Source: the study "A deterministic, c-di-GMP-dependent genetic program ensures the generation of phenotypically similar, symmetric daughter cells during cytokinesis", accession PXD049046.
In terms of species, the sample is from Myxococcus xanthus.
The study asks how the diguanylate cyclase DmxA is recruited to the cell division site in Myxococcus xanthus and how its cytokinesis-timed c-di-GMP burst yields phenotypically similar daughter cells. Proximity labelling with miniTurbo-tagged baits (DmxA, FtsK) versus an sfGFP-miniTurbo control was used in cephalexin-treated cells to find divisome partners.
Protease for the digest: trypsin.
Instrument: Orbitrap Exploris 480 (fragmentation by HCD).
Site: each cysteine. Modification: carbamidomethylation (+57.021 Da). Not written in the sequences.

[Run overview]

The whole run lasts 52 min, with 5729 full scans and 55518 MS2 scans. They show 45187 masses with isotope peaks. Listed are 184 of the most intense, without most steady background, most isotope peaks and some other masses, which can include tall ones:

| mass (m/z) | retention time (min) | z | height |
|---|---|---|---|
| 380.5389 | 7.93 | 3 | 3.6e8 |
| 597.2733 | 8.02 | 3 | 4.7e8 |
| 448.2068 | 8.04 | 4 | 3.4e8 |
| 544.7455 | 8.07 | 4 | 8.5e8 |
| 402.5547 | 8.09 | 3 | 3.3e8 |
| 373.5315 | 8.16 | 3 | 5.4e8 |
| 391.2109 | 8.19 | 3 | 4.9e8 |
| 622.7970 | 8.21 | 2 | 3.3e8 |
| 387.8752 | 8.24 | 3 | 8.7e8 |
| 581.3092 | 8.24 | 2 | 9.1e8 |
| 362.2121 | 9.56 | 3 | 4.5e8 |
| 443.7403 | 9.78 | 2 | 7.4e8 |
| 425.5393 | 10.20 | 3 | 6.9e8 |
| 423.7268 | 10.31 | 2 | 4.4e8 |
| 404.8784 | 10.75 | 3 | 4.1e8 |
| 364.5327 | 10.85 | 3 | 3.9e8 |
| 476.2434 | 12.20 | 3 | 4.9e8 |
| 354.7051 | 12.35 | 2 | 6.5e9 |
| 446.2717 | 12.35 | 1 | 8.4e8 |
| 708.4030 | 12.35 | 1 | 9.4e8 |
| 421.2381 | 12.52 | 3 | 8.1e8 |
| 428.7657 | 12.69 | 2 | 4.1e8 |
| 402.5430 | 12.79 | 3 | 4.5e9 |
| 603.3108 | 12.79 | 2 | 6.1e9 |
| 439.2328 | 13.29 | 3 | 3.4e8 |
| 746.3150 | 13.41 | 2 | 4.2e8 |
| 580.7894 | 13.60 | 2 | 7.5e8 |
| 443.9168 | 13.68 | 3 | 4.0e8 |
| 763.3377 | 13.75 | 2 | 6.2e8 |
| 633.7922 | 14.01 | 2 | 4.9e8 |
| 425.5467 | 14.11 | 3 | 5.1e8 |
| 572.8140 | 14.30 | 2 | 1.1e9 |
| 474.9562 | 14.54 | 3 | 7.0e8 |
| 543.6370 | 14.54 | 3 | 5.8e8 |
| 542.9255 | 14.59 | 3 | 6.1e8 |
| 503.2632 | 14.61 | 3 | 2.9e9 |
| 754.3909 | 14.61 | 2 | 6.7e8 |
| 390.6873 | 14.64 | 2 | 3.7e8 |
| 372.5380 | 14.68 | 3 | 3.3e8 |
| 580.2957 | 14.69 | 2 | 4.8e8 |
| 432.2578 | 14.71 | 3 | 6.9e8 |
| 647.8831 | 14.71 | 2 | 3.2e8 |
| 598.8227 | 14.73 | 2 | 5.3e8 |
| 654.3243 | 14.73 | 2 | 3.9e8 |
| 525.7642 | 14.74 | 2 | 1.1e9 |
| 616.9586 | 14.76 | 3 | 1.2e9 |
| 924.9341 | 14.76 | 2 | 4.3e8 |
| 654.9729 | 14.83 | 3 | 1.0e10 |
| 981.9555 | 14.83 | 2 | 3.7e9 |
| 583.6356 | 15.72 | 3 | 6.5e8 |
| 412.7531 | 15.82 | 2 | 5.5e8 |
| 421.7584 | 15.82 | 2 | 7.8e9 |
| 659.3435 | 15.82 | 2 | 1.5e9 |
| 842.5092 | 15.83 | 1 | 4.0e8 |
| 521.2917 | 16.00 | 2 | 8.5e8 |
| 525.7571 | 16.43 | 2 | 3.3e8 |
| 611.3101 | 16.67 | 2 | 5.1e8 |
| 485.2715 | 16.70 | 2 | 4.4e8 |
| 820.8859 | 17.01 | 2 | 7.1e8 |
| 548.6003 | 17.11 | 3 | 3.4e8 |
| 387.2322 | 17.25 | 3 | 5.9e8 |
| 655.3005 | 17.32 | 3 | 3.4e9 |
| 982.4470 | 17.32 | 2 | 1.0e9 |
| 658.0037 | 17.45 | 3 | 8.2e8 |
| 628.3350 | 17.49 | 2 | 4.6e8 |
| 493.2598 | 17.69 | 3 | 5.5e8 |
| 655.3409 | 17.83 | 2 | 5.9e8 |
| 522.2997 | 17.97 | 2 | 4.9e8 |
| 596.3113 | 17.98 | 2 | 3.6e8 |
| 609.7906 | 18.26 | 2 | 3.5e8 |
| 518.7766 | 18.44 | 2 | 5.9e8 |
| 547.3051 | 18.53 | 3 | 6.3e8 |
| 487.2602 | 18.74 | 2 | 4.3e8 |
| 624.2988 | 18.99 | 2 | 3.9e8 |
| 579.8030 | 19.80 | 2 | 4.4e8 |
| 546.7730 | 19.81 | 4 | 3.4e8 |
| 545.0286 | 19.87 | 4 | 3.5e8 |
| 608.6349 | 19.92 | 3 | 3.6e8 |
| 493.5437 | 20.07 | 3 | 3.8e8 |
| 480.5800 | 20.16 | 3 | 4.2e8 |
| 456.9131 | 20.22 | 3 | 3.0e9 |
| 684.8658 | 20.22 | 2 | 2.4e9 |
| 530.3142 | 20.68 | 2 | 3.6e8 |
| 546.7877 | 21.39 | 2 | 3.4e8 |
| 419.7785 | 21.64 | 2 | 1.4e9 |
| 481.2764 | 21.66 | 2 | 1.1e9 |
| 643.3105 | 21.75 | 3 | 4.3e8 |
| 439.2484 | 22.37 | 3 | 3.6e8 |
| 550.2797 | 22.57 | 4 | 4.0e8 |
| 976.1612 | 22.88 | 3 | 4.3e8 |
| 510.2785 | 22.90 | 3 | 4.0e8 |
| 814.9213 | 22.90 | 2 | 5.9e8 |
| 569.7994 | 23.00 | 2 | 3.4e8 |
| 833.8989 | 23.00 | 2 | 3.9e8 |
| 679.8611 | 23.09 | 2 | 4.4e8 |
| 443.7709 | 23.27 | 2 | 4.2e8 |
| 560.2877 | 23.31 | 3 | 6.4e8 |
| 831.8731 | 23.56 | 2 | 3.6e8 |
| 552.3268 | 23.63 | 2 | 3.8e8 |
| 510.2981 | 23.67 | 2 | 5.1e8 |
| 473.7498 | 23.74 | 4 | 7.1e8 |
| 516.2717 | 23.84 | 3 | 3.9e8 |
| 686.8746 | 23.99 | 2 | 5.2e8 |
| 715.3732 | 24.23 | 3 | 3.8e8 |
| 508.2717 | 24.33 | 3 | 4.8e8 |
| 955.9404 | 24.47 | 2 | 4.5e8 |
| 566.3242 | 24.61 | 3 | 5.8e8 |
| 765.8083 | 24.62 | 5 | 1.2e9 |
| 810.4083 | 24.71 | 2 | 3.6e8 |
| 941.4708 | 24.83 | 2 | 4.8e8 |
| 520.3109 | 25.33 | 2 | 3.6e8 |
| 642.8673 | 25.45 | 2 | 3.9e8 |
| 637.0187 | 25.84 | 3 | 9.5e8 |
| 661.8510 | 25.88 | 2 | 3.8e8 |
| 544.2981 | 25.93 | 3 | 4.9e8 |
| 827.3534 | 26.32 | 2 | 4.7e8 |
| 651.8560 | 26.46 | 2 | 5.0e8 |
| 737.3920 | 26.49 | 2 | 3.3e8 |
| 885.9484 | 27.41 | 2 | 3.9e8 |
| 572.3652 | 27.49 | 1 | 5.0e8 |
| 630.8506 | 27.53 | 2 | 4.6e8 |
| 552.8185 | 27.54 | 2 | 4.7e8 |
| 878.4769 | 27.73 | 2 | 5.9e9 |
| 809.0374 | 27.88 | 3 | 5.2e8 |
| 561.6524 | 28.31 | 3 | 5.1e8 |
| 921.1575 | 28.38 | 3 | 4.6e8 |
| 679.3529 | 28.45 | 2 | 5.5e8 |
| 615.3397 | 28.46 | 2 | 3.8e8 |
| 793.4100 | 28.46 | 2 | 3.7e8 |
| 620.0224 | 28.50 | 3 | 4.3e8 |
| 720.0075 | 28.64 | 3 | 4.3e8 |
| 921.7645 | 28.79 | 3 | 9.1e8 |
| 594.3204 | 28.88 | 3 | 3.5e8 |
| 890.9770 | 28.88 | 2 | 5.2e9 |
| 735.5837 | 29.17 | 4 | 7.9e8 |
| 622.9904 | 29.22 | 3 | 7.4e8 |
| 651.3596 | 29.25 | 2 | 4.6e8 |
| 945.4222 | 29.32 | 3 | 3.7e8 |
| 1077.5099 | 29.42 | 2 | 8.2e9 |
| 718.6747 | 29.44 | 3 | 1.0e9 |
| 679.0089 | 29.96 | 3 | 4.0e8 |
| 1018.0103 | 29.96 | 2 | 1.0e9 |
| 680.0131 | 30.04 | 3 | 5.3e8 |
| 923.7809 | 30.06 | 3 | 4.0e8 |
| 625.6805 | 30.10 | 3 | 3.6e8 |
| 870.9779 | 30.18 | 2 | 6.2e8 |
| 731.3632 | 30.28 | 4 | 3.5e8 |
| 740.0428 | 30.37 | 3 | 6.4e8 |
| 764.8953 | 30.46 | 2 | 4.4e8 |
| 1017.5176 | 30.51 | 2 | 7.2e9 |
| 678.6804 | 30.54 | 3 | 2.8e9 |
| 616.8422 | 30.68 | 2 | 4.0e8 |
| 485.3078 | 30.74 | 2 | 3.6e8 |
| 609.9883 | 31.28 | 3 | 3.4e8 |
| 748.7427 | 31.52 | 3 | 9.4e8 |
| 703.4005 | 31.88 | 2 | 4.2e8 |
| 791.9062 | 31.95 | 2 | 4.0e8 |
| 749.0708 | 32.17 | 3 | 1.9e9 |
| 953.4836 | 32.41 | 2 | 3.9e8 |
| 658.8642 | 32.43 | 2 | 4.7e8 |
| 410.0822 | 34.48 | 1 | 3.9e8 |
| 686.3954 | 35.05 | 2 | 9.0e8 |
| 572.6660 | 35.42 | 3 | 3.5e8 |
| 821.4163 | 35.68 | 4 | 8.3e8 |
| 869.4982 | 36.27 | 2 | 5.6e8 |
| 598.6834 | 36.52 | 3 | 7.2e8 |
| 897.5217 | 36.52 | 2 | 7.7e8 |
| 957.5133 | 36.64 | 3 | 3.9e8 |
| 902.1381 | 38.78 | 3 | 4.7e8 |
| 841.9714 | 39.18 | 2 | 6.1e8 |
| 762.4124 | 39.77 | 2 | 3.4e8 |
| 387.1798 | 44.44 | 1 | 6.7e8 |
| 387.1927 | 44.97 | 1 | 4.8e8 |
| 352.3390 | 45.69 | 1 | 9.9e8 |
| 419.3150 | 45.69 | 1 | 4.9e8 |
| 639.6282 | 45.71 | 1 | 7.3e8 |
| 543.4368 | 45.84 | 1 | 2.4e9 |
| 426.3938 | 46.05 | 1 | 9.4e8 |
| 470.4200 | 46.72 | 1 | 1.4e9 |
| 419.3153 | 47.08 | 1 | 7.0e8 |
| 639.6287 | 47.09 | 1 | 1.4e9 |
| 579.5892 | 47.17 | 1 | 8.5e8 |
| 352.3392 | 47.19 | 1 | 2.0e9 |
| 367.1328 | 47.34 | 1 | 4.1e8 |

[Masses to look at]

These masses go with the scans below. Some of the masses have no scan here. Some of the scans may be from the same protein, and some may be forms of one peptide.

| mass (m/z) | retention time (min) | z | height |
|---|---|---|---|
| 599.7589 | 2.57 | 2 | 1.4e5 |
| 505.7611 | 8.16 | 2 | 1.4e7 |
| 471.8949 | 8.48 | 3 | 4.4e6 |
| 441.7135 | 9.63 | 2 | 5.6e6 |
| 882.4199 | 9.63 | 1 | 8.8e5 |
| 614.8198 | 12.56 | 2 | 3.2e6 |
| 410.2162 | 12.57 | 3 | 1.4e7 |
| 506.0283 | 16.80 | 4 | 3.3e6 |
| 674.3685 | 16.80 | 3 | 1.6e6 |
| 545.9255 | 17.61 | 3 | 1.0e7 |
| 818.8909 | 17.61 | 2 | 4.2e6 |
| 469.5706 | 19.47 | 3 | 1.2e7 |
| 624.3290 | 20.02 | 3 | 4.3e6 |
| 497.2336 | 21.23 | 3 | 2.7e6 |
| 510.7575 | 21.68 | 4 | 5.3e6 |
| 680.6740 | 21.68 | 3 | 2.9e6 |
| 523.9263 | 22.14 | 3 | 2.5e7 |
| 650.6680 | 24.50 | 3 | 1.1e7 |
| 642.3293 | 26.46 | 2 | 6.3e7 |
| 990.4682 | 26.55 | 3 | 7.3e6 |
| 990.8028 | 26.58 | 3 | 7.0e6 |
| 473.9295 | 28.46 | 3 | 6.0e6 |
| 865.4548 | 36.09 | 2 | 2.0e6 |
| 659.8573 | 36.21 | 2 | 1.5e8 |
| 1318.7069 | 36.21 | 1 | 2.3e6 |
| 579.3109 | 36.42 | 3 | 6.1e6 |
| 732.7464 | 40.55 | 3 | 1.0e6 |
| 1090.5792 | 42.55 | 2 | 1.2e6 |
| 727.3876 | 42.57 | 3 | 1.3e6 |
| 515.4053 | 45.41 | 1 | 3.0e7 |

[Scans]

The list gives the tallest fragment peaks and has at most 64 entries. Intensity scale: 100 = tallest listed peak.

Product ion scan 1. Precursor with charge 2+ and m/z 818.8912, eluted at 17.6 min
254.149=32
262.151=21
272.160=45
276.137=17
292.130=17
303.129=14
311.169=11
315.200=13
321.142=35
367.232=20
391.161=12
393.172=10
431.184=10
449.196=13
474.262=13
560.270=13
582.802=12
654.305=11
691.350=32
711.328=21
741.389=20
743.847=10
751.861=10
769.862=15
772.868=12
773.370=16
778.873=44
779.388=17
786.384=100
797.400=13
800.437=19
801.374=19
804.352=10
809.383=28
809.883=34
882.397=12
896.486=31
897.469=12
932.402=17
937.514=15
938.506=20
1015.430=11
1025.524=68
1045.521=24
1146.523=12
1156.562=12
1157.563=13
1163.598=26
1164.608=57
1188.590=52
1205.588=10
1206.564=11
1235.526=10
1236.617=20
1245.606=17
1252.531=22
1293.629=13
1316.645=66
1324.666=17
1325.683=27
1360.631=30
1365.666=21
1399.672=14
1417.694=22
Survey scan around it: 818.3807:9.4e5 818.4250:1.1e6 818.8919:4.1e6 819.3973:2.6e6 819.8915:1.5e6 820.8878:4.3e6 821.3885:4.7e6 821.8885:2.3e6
Annotation: 262.15: y2, 691.35: y6, 1045.52: y7, 1245.61: y9, 1360.63: y10, 276.14: b2, 391.16: b3, 1156.56: y8-H2O, 786.38: precursor-CH4SO²⁺, 809.38: precursor-H2O²⁺, 809.88: precursor-H2O²⁺ M+1, 1157.56: y8-H2O M+1
Likeliest peptide: M(ox)KDAEK(bio)GSWVSR picked at isotope +1 - uncertain
Protein: PrkA protein (prkA, Q1D060), if the peptide is right

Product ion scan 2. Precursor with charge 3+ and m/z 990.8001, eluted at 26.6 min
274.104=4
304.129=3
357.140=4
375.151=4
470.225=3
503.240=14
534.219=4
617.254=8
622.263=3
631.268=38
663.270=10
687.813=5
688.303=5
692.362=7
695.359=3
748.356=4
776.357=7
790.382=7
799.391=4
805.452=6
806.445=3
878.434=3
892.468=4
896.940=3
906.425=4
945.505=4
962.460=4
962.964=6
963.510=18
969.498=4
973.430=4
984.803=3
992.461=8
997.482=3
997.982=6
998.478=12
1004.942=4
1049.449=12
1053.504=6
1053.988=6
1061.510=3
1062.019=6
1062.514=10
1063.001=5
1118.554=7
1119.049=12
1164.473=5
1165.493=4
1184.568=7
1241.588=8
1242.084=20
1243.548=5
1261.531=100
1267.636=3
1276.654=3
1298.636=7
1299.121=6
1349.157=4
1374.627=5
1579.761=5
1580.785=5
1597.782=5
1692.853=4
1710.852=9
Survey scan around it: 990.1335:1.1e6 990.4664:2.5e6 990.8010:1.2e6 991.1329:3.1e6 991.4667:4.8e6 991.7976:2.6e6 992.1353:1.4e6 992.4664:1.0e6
Annotation: 503.24: y4, 663.27: y5, 776.36: y6, 1049.45: y9, 1164.47: y10, 1261.53: y11, 631.27: y11²⁺, 1374.63: y12, 687.81: y12²⁺, 692.36: b6, 805.45: b7, 892.47: b8, 622.26: y11-H2O²⁺, 274.10: internal ESG, 357.14: internal PDGS, 534.22: internal PESGY
Likeliest peptide: SKIYAELSPPESGYAIPDGSELCPACR picked at isotope +3 - probable
Protein: a variant or close relative of PrkA protein (prkA, Q1D060)

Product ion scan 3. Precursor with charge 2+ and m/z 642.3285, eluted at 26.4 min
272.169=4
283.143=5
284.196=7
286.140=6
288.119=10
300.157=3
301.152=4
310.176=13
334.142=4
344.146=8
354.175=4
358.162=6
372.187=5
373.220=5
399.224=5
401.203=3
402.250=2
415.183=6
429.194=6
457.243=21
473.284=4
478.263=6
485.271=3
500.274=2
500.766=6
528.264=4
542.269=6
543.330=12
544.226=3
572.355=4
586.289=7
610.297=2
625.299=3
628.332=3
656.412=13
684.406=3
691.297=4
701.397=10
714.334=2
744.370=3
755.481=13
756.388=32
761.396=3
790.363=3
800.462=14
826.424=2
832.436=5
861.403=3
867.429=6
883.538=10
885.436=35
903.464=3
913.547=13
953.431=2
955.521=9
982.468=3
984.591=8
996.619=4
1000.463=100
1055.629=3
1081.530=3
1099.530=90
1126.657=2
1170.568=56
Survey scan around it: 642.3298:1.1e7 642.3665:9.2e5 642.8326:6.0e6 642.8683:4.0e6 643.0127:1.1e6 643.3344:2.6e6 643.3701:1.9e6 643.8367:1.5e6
Annotation: 310.18: y2, 457.24: y3, 586.29: y4, 756.39: y6, 885.44: y7, 1000.46: y8, 1099.53: y9, 1170.57: y10, 284.20: b3, 399.22: b4, 528.26: b5, 625.30: y5-H2O, 867.43: y7-H2O, 1081.53: y9-H2O, 500.27: a5, 286.14: internal AVD, 300.16: internal ELG, 334.14: internal GEF, 344.15: internal VDE, 358.16: internal DEL, 415.18: internal AVDE, 429.19: internal ELGE
Likeliest peptide: IAVDELGEFYK - secure
Protein: Protein phosphatase 1 (pph1, Q9KIU5)
Further peaks fit a co-eluting peptide: SAELQVLGLTPR, 2+, precursor 642.37. Ions: 272.17: y2, 288.12: b3, 373.22: y3, 401.20: b4, 628.33: b6, 656.41: y6, 755.48: y7, 883.54: y8, 996.62: y9

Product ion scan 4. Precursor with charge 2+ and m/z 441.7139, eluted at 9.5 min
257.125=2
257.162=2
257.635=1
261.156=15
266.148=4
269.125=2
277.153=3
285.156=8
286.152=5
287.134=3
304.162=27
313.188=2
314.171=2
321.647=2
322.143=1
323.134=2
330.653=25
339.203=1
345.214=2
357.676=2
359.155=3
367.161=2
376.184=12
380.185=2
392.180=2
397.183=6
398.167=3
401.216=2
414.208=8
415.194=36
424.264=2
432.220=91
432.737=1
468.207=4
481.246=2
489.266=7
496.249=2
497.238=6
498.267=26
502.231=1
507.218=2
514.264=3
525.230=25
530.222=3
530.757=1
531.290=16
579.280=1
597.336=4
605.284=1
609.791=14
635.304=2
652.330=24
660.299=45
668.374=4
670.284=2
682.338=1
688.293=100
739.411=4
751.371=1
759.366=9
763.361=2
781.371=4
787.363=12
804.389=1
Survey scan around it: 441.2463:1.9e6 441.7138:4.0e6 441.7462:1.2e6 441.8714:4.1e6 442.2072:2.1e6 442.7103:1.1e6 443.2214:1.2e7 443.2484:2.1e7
Annotation: 261.16: y2, 376.18: y3, 489.27: y4, 652.33: y5, 781.37: y6, 359.16: y3-NH3, 635.30: y5-NH3, 763.36: y6-H2O
Likeliest peptide: TEYIDNK - probable
Protein: PrkA protein (prkA, Q1D060)

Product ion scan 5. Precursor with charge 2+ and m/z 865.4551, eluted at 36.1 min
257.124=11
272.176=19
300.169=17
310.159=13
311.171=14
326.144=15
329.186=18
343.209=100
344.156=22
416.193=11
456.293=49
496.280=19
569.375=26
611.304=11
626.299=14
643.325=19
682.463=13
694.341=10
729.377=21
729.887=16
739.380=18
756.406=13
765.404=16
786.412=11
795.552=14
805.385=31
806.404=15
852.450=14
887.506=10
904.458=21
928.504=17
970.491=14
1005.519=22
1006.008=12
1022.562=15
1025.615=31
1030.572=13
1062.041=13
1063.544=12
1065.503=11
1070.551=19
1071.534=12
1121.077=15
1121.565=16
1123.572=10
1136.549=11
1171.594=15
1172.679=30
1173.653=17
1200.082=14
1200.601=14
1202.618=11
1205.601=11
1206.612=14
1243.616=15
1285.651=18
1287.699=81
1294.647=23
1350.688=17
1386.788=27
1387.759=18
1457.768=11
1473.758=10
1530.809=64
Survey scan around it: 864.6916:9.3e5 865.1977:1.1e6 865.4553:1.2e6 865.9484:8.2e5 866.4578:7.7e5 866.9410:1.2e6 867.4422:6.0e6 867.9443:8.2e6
Annotation: 343.21: y3, 456.29: y4, 569.38: y5, 682.46: y6, 795.55: y7, 1025.62: y9, 1172.68: y10, 1287.70: y11, 1386.79: y12, 1530.81: y14, 257.12: b3, 344.16: b4, 326.14: b4-H2O
Likeliest peptide: AQGSVDFDDLLLLPAR - secure
Protein: DNA 3'-5' helicase (MXAN_1992, Q1DAU6)

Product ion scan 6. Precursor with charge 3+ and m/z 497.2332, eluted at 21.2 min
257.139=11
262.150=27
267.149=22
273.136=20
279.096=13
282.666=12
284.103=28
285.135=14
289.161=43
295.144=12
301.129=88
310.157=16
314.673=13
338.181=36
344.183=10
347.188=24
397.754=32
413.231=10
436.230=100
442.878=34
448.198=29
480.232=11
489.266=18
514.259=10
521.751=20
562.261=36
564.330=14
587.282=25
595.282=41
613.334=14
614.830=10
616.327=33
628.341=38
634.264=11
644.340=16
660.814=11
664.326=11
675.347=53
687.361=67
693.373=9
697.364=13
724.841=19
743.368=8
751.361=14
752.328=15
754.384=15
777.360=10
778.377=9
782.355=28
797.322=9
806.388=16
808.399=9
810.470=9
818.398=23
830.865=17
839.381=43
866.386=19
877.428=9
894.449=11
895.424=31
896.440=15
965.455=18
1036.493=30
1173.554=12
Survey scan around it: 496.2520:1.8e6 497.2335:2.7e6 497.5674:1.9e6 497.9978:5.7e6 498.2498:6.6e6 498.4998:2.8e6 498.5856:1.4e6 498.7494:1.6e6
Annotation: 289.16: y3, 436.23: y4, 564.33: y5, 282.67: y5²⁺, 693.37: y6, 347.19: y6²⁺, 808.40: y7, 895.42: y8, 521.75: y9²⁺, 595.28: y10²⁺, 442.88: y11³⁺, 301.13: b2, 448.20: b3, 797.32: b6, 338.18: y6-H2O²⁺, 273.14: a2
Likeliest peptide: YHFFSDEKFGGR - secure
Protein: PrkA protein (prkA, Q1D060)

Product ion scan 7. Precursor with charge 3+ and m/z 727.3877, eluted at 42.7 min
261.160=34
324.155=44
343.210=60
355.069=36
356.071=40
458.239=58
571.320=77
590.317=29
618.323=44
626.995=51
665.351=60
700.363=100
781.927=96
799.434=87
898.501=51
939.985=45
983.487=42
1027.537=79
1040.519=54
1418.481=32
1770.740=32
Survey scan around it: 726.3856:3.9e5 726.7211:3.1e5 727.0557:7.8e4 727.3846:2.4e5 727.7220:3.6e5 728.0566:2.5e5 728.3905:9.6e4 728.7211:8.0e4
Annotation: 343.21: y3, 458.24: y4, 571.32: y5, 700.36: y6, 799.43: y7, 898.50: y8, 1027.54: y9, 781.93: y14²⁺, 261.16: b2, 618.32: b5, 1040.52: b9, 590.32: a5, 324.16: internal PPE, 665.35: internal PPEVIE
Likeliest peptide: FLEDLPPEVIEVVELDAPR - secure
Protein: DNA 3'-5' helicase (MXAN_1992, Q1DAU6)

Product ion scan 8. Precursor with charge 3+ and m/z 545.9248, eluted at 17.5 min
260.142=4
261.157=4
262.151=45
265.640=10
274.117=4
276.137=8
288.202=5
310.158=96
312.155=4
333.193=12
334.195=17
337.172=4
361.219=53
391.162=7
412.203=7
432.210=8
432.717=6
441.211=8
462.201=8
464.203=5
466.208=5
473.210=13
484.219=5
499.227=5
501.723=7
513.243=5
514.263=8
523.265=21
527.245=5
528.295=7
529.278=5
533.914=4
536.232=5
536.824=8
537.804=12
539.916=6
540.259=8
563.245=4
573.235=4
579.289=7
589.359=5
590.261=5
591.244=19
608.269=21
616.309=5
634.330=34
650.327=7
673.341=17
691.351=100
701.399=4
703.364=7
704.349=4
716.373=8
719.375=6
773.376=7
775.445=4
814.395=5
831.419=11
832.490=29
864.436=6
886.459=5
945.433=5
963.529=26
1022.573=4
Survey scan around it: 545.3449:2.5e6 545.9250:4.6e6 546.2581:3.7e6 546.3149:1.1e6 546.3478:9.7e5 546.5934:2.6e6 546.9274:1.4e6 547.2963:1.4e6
Annotation: 262.15: y2, 361.22: y3, 634.33: y5, 691.35: y6, 523.27: y7²⁺, 276.14: b2, 391.16: b3, 462.20: b4, 591.24: b5, 473.21: b6²⁺, 501.72: b7²⁺, 265.64: y4-NH3²⁺, 673.34: y6-H2O, 337.17: y6-H2O²⁺, 514.26: y7-H2O²⁺, 527.25: b5-CH4SO, 573.24: b5-H2O, 464.20: b6-H2O²⁺, 536.23: b8-H2O²⁺, 563.25: a5, 539.92: precursor-H2O³⁺, 274.12: internal SW, 412.20: internal K(bio)G, 466.21: internal EK(bio)-H2O, 484.22: internal EK(bio)
Likeliest peptide: M(ox)KDAEK(bio)GSWVSR - probable
Protein: PrkA protein (prkA, Q1D060)

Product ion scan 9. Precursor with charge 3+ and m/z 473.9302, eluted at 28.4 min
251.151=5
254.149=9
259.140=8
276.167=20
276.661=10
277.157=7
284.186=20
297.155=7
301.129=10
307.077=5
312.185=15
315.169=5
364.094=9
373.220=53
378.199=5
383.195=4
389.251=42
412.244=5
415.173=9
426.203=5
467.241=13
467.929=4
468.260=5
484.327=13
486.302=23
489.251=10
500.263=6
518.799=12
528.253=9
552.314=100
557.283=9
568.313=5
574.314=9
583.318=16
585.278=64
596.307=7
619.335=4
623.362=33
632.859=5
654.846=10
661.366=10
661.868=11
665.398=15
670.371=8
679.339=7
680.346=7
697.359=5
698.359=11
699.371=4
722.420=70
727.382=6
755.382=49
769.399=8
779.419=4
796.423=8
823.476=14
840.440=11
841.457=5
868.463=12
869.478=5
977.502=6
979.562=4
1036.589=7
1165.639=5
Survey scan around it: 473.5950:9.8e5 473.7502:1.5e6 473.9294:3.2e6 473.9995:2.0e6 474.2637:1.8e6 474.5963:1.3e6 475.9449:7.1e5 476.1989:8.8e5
Annotation: 276.17: y2, 389.25: y3, 552.31: y4, 276.66: y4²⁺, 665.40: y5, 722.42: y6, 301.13: b2, 415.17: b4, 528.25: b5, 585.28: b6, 698.36: b7, 755.38: b8, 378.20: b8²⁺, 868.46: b9, 259.14: y2-NH3, 632.86: y12-H2O²⁺, 680.35: b7-H2O, 500.26: a5, 557.28: a6, 670.37: a7, 467.93: precursor-H2O³⁺, 468.26: precursor-H2O³⁺ M+1
Likeliest peptide: HYGGLGLGLYITR - secure
Protein: histidine kinase (BHS09_34985, A0AAE6G6E6)

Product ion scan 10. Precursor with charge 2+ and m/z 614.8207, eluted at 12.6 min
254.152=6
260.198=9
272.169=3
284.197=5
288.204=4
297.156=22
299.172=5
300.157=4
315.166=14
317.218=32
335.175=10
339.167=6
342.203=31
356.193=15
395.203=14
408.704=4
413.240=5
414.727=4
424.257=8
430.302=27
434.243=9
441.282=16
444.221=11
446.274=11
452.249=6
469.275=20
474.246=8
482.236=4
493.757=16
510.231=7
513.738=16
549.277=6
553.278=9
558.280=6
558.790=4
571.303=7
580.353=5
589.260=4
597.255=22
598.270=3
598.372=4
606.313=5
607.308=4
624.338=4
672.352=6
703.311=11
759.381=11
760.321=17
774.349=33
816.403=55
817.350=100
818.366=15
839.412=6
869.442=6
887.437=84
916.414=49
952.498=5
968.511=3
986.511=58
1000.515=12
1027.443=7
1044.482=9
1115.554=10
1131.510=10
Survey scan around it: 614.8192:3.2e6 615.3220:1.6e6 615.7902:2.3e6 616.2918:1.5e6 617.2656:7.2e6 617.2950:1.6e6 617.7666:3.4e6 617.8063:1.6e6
Annotation: 335.18: y3, 434.24: y4, 571.30: y5, 672.35: y6, 759.38: y7, 816.40: y8, 408.70: y8²⁺, 887.44: y9, 444.22: y9²⁺, 986.51: y10, 493.76: y10²⁺, 1115.55: y11, 558.28: y11²⁺, 342.20: b3, 413.24: b4, 549.28: y11-H2O²⁺, 452.25: b5-H2O, 606.31: precursor-NH3²⁺, 300.16: internal EVA
Likeliest peptide: IEVAGSTHVGMK - secure
Protein: Protein phosphatase 1 (pph1, Q9KIU5)
Further peaks fit a co-eluting peptide: VSQVGYSDYGR, 2+, precursor 615.79. Ions: 315.17: b3, 395.20: y3, 510.23: y4, 760.32: y6, 817.35: y7, 916.41: y8, 1044.48: y9, 1131.51: y10

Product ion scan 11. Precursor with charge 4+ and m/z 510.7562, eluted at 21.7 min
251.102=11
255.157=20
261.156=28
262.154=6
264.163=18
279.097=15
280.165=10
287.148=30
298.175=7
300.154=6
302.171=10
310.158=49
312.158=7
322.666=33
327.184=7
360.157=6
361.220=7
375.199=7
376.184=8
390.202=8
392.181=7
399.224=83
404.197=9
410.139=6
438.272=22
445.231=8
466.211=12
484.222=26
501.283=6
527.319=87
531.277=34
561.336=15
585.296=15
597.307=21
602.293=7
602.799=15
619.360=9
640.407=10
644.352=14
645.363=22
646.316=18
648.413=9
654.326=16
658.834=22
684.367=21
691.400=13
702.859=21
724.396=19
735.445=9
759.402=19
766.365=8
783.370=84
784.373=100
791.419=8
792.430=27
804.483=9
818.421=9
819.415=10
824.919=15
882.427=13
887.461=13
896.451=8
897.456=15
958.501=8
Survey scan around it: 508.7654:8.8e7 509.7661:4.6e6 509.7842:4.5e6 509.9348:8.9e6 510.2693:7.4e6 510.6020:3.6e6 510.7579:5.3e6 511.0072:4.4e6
Annotation: 261.16: y2, 376.18: y3, 882.43: y7, 602.80: y10²⁺, 646.32: y11²⁺, 702.86: y12²⁺, 759.40: y13²⁺, 824.92: y14²⁺, 392.18: b3, 818.42: b7-H2O
Likeliest peptide: IYDMILSHGKTEYIDNK - probable
Protein: PrkA protein (prkA, Q1D060)
Further peaks fit a co-eluting peptide: HVAHQAYYSLVSR, 3+, precursor 510.93. Ions: 361.22: y3, 445.23: b4, 561.34: y5, 724.40: y6, 887.46: y7, 958.50: y8

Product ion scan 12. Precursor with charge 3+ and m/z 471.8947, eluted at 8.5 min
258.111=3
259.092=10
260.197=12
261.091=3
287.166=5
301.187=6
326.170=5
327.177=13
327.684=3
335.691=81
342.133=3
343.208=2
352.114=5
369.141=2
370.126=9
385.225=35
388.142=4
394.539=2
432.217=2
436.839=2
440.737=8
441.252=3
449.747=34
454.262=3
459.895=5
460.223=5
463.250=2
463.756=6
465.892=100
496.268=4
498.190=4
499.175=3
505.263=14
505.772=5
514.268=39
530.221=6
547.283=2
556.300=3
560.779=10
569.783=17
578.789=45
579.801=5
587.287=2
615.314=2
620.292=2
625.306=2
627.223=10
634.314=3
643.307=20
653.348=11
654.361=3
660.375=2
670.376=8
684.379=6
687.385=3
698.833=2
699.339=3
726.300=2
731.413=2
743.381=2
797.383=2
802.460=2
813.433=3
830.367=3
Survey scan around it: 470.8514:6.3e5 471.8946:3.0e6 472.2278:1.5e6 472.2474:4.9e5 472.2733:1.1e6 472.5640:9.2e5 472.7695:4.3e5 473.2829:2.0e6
Annotation: 287.17: y5²⁺, 670.38: y6, 335.69: y6²⁺, 385.23: y7²⁺, 449.75: y8²⁺, 514.27: y9²⁺, 578.79: y10²⁺, 643.31: y11²⁺, 258.11: b2, 620.29: b11²⁺, 556.30: y5-NH3, 653.35: y6-NH3, 327.18: y6-NH3²⁺, 440.74: y8-H2O²⁺, 505.26: y9-H2O²⁺, 569.78: y10-H2O²⁺, 634.31: y11-H2O²⁺, 369.14: b3-H2O, 370.13: b3-NH3, 498.19: b4-H2O, 499.18: b4-NH3, 627.22: b5-H2O, 726.30: b6-H2O, 465.89: precursor-H2O³⁺, 259.09: internal EE, 326.17: internal EVP
Likeliest peptide: QEEEEVPGANRR - secure
Protein: DNA 3'-5' helicase (MXAN_1992, Q1DAU6)

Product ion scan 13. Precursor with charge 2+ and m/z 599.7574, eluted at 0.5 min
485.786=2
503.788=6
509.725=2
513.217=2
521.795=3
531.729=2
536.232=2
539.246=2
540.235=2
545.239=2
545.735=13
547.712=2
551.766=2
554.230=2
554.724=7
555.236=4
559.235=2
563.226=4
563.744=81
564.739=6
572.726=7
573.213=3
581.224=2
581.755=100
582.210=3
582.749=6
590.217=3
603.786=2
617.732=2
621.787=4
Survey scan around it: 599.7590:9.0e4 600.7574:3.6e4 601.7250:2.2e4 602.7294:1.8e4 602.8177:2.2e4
Annotation: no ion series assigned
Likeliest peptide: unidentified

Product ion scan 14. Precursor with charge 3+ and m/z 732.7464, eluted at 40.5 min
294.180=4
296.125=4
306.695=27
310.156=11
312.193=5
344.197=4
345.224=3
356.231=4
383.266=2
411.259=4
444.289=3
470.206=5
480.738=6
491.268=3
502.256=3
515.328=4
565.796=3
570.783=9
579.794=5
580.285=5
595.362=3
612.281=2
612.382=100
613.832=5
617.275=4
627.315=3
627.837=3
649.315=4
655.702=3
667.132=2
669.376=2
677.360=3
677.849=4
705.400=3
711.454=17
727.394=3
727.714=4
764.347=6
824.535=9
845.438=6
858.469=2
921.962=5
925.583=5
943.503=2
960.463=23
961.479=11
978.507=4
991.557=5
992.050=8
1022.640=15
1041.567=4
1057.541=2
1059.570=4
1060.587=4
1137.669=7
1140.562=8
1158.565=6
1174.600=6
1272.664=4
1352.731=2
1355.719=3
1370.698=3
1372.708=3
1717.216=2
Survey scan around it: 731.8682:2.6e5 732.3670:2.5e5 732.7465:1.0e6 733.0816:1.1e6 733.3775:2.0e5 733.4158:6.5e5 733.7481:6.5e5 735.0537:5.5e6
Annotation: 345.22: y3, 444.29: y4, 515.33: y5, 612.38: y6, 306.70: y6²⁺, 711.45: y7, 356.23: y7²⁺, 824.54: y8, 925.58: y9, 1022.64: y10, 1137.67: y11, 991.56: y16²⁺, 312.19: b3, 411.26: b4, 705.40: b6, 1059.57: b7, 1174.60: b8, 1372.71: b10, 595.36: y6-NH3, 294.18: b3-H2O, 1041.57: b7-H2O, 627.32: b9-H2O²⁺, 677.85: b10-H2O²⁺, 383.27: a4, 344.20: internal PVF, 470.21: internal K(bio)D, 491.27: internal PVFF, 617.28: internal FK(bio)D, 649.32: internal FFK(bio), 764.35: internal FFK(bio)D, 845.44: internal PVFFK(bio), 960.46: internal PVFFK(bio)D, 992.05: y16²⁺ M+1
Likeliest peptide: TLPVFFK(bio)DPTLVPAVVAR - probable
Protein: Social motility and stimulation Tgl protein (tgl) (P95324)

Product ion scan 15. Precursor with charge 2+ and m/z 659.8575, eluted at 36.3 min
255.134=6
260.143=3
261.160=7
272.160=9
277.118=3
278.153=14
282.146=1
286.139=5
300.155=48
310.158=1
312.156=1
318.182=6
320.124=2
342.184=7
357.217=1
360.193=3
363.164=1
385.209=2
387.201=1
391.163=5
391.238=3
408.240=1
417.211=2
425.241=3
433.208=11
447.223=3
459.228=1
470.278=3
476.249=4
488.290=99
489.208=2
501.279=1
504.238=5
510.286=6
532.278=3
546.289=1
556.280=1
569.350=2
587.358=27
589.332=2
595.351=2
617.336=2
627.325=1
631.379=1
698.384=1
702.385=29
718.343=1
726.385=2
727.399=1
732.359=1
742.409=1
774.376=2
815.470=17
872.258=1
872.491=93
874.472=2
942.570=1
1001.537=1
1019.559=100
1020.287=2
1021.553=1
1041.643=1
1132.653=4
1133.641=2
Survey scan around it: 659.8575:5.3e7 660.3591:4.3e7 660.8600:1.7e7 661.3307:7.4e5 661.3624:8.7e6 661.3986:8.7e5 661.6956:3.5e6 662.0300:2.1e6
Annotation: 278.15: y2, 391.24: y3, 488.29: y4, 587.36: y5, 702.39: y6, 815.47: y7, 408.24: y7²⁺, 872.49: y8, 1019.56: y9, 510.29: y9²⁺, 1132.65: y10, 300.16: b3, 447.22: b4, 617.34: b6, 732.36: b7, 260.14: y2-H2O, 470.28: y4-H2O, 501.28: y9-H2O²⁺, 282.15: b3-H2O, 272.16: a3, 589.33: a6, 261.16: internal IF, 286.14: internal GLD, 312.16: internal DVP, 318.18: internal IFG, 342.18: internal PLM, 385.21: internal GLDV, 425.24: internal LDVP, 433.21: internal FGLD
Likeliest peptide: DAIFGLDVPLMK - secure
Protein: PrkA protein (prkA, Q1D060)

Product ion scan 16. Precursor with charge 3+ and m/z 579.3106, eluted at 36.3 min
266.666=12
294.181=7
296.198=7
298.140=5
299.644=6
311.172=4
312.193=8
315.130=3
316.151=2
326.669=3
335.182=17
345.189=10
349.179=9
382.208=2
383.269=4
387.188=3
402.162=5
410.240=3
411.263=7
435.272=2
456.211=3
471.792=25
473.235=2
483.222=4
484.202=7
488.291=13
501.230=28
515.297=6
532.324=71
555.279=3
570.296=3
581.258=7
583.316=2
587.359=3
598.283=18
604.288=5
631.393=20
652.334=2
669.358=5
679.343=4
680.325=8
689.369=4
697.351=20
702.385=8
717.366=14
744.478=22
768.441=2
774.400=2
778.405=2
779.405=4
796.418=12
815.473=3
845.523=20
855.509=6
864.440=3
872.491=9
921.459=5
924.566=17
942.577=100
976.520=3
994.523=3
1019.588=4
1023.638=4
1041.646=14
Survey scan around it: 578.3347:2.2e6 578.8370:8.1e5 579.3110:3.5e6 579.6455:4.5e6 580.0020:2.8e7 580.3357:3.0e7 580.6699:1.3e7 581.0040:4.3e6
Compared with scan 15, this peptide measures about 417.21 Da heavier. Shared peaks include scan 15's y4, y5, y6, y7 and y8. Moved by the same mass: that scan's b3 to 717.37 (b7 here), b4 to 864.44 (b8 here).
Annotation: 488.29: y4, 587.36: y5, 294.18: y5²⁺, 702.39: y6, 815.47: y7, 872.49: y8, 604.29: b6, 717.37: b7, 864.44: b8, 921.46: b9, 689.37: a7
Likeliest peptide: FGGRDAIFGLDVPLMK - probable
Protein: PrkA protein (prkA, Q1D060)
Further peaks fit a co-eluting peptide: VSEANPVVPTLVPLFR, 3+, precursor 580.00. Ions: 316.15: b3, 387.19: b4, 435.27: y3, 501.23: b5, 532.32: y4, 598.28: b6, 631.39: y5, 697.35: b7, 744.48: y6, 796.42: b8, 845.52: y7, 942.58: y8, 994.52: b10, 1041.65: y9

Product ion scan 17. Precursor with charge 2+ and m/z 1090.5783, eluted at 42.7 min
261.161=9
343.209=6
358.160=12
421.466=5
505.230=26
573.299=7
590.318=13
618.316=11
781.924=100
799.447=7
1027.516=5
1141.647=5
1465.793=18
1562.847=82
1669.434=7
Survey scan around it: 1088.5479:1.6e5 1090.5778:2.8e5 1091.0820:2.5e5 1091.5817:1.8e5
Same neutral mass as scan 7, at another charge and at about the same time. Recurring here: that scan's b2, b5, y3 and y14²⁺.
Annotation: 343.21: y3, 1465.79: y13, 1562.85: y14, 781.92: y14²⁺, 261.16: b2, 505.23: b4, 618.32: b5, 590.32: a5, 358.16: internal LED
Likeliest peptide: FLEDLPPEVIEVVELDAPR - probable
Protein: DNA 3'-5' helicase (MXAN_1992, Q1DAU6)

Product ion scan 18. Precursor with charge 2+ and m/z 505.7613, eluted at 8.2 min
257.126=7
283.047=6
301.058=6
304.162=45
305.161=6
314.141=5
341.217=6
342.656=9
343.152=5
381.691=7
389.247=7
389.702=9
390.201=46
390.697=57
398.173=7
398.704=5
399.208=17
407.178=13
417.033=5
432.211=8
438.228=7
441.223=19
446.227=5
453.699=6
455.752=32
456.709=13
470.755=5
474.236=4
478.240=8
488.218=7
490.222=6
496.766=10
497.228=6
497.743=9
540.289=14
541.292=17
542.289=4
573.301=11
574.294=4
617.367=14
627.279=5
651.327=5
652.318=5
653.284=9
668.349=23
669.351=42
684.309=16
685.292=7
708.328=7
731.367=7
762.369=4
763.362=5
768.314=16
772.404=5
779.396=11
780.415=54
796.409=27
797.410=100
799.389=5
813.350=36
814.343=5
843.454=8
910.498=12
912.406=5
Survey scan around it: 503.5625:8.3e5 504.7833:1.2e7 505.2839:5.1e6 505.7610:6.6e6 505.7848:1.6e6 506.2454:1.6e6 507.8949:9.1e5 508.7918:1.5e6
Against scan 4, the neutral mass is about 128.09 Da heavier. Shifted by that mass: scan 4's y2 to 389.25 (y3 here), y4 to 617.37 (y5 here), y5 to 780.42 (y6 here).
Annotation: 389.25: y3, 617.37: y5, 780.42: y6, 446.23: y7-H2O²⁺
Likeliest peptide: TEYIDNKK - probable
Protein: PrkA protein (prkA, Q1D060)

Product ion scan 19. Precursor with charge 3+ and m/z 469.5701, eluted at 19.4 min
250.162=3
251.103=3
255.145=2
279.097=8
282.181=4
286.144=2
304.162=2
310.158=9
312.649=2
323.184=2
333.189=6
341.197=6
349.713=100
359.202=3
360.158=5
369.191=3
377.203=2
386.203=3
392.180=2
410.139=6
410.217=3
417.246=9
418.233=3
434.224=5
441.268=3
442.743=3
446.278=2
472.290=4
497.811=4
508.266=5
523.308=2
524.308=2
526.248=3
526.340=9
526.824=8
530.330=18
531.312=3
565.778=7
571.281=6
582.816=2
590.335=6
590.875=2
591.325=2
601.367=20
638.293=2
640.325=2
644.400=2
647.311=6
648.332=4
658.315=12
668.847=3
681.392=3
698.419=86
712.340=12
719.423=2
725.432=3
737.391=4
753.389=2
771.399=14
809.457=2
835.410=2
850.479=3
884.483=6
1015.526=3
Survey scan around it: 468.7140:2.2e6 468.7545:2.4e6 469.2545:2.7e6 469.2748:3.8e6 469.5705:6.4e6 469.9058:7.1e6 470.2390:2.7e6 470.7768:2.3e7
Against scan 11, the neutral mass is about 633.31 Da lighter. Recurring here: that scan's b3. Shifted by that mass, divided by the ion's charge: scan 11's y10²⁺ to 286.14 (y5²⁺ here), y12²⁺ to 386.20 (y7²⁺ here), y13²⁺ to 442.74 (y8²⁺ here), y14²⁺ to 508.27 (y9²⁺ here).
Annotation: 377.20: y3, 434.22: y4, 571.28: y5, 286.14: y5²⁺, 658.32: y6, 771.40: y7, 386.20: y7²⁺, 884.48: y8, 442.74: y8²⁺, 1015.53: y9, 508.27: y9²⁺, 565.78: y10²⁺, 647.31: y11²⁺, 392.18: b3, 753.39: y7-H2O
Likeliest peptide: IYDMILSHGKTE - secure
Protein: PrkA protein (prkA, Q1D060)

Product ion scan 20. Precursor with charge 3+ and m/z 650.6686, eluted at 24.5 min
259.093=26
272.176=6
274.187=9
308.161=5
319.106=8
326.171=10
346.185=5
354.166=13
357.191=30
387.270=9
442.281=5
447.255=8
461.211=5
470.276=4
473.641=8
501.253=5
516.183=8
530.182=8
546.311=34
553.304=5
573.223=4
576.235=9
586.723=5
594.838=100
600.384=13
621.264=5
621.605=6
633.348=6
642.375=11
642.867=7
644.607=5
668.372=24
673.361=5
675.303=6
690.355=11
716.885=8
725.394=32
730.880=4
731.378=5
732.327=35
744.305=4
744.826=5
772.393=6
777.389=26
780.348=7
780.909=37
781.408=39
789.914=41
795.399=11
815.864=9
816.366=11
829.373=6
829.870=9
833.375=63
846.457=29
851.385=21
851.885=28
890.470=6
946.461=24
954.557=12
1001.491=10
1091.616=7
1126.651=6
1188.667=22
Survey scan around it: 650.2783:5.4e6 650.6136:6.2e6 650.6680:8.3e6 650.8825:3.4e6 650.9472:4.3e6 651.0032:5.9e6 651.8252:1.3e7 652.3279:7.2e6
Annotation: 274.19: y2, 387.27: y3, 600.38: y5, 954.56: y6, 1091.62: y7, 546.31: y7²⁺, 1188.67: y8, 594.84: y8²⁺, 668.37: y9²⁺, 725.39: y10²⁺, 789.91: y11²⁺, 846.46: y12²⁺, 259.09: b2, 716.89: y10-NH3²⁺, 780.91: y11-H2O²⁺, 781.41: y11-NH3²⁺, 354.17: b3-H2O
Likeliest peptide: EEIENFPHK(bio)NVIVR - probable
Protein: Protein phosphatase 1 (pph1, Q9KIU5)

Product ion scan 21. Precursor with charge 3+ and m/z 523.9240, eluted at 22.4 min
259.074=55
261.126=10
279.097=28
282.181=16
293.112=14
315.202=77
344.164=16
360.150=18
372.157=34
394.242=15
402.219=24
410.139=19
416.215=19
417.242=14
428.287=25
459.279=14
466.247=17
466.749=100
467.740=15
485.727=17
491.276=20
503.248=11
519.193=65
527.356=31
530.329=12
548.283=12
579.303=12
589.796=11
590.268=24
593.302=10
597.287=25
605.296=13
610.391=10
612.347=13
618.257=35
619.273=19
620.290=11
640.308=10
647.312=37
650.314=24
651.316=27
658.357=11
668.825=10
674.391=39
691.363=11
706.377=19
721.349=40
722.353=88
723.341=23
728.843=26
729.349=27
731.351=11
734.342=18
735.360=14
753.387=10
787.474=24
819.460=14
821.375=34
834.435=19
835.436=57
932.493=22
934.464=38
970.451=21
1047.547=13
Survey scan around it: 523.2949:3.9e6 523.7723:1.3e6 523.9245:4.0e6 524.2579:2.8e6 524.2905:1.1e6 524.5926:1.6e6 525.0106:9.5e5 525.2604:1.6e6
Compared with scan 19, this peptide measures about 163.06 Da heavier. Shifted by that mass, divided by the ion's charge: that scan's y4 to 597.29 (y5 here), y5 to 734.34 (y6 here), y6 to 821.38 (y7 here), y7 to 934.46 (y8 here), y7²⁺ to 467.74 (y8²⁺ here).
Annotation: 597.29: y5, 734.34: y6, 821.38: y7, 934.46: y8, 467.74: y8²⁺, 1047.55: y9, 589.80: y10²⁺, 647.31: y11²⁺, 728.84: y12²⁺, 293.11: y2-H2O, 729.35: y12²⁺ M+1
Likeliest peptide: IYDMILSHGKTEY - probable
Protein: PrkA protein (prkA, Q1D060)

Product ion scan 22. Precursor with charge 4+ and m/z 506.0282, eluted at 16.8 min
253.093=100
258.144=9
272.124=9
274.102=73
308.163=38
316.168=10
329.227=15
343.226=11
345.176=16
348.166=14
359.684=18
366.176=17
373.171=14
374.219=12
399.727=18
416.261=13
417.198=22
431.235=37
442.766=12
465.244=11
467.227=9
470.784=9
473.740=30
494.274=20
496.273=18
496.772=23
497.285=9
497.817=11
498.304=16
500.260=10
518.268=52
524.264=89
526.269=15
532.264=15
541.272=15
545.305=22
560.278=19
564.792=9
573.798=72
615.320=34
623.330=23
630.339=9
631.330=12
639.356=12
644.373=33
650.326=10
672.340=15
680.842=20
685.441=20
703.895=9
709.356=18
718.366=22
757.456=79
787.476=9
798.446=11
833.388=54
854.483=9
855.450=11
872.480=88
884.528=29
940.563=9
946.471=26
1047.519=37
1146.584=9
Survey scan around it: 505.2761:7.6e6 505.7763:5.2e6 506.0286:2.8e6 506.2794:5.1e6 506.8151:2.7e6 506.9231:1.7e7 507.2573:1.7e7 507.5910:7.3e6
Annotation: 374.22: y4, 431.24: y5, 518.27: y6, 615.32: y7, 308.16: y7²⁺, 672.34: y8, 541.27: y13²⁺, 685.44: b6, 343.23: b6²⁺, 940.56: b9, 470.78: b9²⁺, 703.90: b15²⁺, 500.26: y6-H2O, 532.26: y13-H2O²⁺
Likeliest peptide: FKKPAIPGTPPGGTGPSGGAAR - probable
Protein: DNA 3'-5' helicase (MXAN_1992, Q1DAU6)
Further peaks fit a co-eluting peptide: TGDVVTIDSHGYVR, 3+, precursor 506.92. Ions: 274.10: b3, 373.17: b4, 494.27: y4, 631.33: y5, 718.37: y6, 833.39: y7, 946.47: y8, 1047.52: y9, 1146.58: y10

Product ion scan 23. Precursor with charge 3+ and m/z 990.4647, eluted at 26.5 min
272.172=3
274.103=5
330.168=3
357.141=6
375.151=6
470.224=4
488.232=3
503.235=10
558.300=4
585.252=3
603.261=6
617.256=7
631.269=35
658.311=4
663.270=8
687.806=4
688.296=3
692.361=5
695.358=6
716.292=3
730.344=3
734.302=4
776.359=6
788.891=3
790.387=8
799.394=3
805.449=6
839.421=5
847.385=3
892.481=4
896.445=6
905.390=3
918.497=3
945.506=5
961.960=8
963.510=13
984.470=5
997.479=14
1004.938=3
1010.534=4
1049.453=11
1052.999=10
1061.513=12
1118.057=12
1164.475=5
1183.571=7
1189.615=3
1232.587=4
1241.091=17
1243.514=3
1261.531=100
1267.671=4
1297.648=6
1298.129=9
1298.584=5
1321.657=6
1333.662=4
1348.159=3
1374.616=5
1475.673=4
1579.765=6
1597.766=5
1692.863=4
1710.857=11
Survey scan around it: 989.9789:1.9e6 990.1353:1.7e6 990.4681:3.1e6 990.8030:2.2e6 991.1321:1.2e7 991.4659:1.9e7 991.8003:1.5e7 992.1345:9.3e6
Annotation: 503.24: y4, 663.27: y5, 776.36: y6, 905.39: y7, 1049.45: y9, 1164.48: y10, 1261.53: y11, 631.27: y11²⁺, 1374.62: y12, 687.81: y12²⁺, 1475.67: y13, 1004.94: y18²⁺, 1243.51: y11-H2O, 984.47: precursor-H2O³⁺, 330.17: internal SEL, 357.14: internal PDGS
Likeliest peptide: SKVYAEVSPPESGYTIPDGSELCPACR - probable
Protein: a variant or close relative of PrkA protein (prkA, Q1D060)
Further peaks fit a co-eluting peptide: SGETLDMLQAMNTGHDGSLTTLHANTPR, 3+, precursor 990.13. Ions: 272.17: y2, 274.10: b3, 375.15: b4, 488.23: b5, 558.30: y5, 603.26: b6, 695.36: y6, 734.30: b7, 847.39: b8, 1010.53: y9, 1267.67: y12

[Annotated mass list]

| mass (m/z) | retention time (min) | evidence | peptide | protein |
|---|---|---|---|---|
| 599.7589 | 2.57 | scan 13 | unknown | - |
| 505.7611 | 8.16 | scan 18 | TEYIDNKK | prkA |
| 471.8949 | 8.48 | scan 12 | QEEEEVPGANRR | DNA 3'-5' helicase (Q1DAU6) |
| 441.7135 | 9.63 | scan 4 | TEYIDNK | prkA |
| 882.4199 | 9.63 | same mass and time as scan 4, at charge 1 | TEYIDNK | prkA |
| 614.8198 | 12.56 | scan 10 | IEVAGSTHVGMK | pph1 |
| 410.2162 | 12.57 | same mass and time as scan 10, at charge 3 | IEVAGSTHVGMK | pph1 |
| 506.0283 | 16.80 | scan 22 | FKKPAIPGTPPGGTGPSGGAAR | DNA 3'-5' helicase (Q1DAU6) |
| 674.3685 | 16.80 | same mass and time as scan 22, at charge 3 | FKKPAIPGTPPGGTGPSGGAAR | DNA 3'-5' helicase (Q1DAU6) |
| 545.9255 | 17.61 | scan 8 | M(ox)KDAEK(bio)GSWVSR | prkA |
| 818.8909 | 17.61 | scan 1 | M(ox)KDAEK(bio)GSWVSR picked at isotope +1 (only a guess) | prkA, if the peptide is right |
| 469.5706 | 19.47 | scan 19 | IYDMILSHGKTE | prkA |
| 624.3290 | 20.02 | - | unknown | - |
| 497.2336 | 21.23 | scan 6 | YHFFSDEKFGGR | prkA |
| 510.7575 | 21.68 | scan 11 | IYDMILSHGKTEYIDNK | prkA |
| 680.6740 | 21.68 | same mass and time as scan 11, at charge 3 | IYDMILSHGKTEYIDNK | prkA |
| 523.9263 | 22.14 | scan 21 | IYDMILSHGKTEY | prkA |
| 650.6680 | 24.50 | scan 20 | EEIENFPHK(bio)NVIVR | pph1 |
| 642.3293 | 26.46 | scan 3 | IAVDELGEFYK | pph1 |
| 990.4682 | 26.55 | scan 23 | SKVYAEVSPPESGYTIPDGSELCPACR | a variant or close relative of prkA |
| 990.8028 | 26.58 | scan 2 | SKIYAELSPPESGYAIPDGSELCPACR picked at isotope +3 | a variant or close relative of prkA |
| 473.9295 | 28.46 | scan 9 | HYGGLGLGLYITR | histidine kinase (A0AAE6G6E6) |
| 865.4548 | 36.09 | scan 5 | AQGSVDFDDLLLLPAR | DNA 3'-5' helicase (Q1DAU6) |
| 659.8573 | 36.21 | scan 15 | DAIFGLDVPLMK | prkA |
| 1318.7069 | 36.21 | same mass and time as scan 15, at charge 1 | DAIFGLDVPLMK | prkA |
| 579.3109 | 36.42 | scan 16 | FGGRDAIFGLDVPLMK | prkA |
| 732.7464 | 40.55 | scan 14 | TLPVFFK(bio)DPTLVPAVVAR | Social motility and stimulation Tgl protein (tgl) (P95324) |
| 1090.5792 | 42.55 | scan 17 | FLEDLPPEVIEVVELDAPR | DNA 3'-5' helicase (Q1DAU6) |
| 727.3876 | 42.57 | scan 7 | FLEDLPPEVIEVVELDAPR | DNA 3'-5' helicase (Q1DAU6) |
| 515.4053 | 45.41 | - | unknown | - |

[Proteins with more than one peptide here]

- Scans 2, 4, 6, 8, 11, 15, 16, 18, 19, 21 and 23: 11 peptides of PrkA protein (prkA, Q1D060) or of its close relatives. Scan 1 may belong here too.
- Scans 3, 10 and 20: 3 peptides of Protein phosphatase 1 (pph1, Q9KIU5). These scans cover residues 3-14, 49-59 and 162-175 of its 254 residues.
- Scans 5, 7, 12, 17 and 22: 4 peptides of DNA 3'-5' helicase (MXAN_1992, Q1DAU6). These scans cover residues 182-197, 543-554, 633-651 and 670-691 of its 691 residues.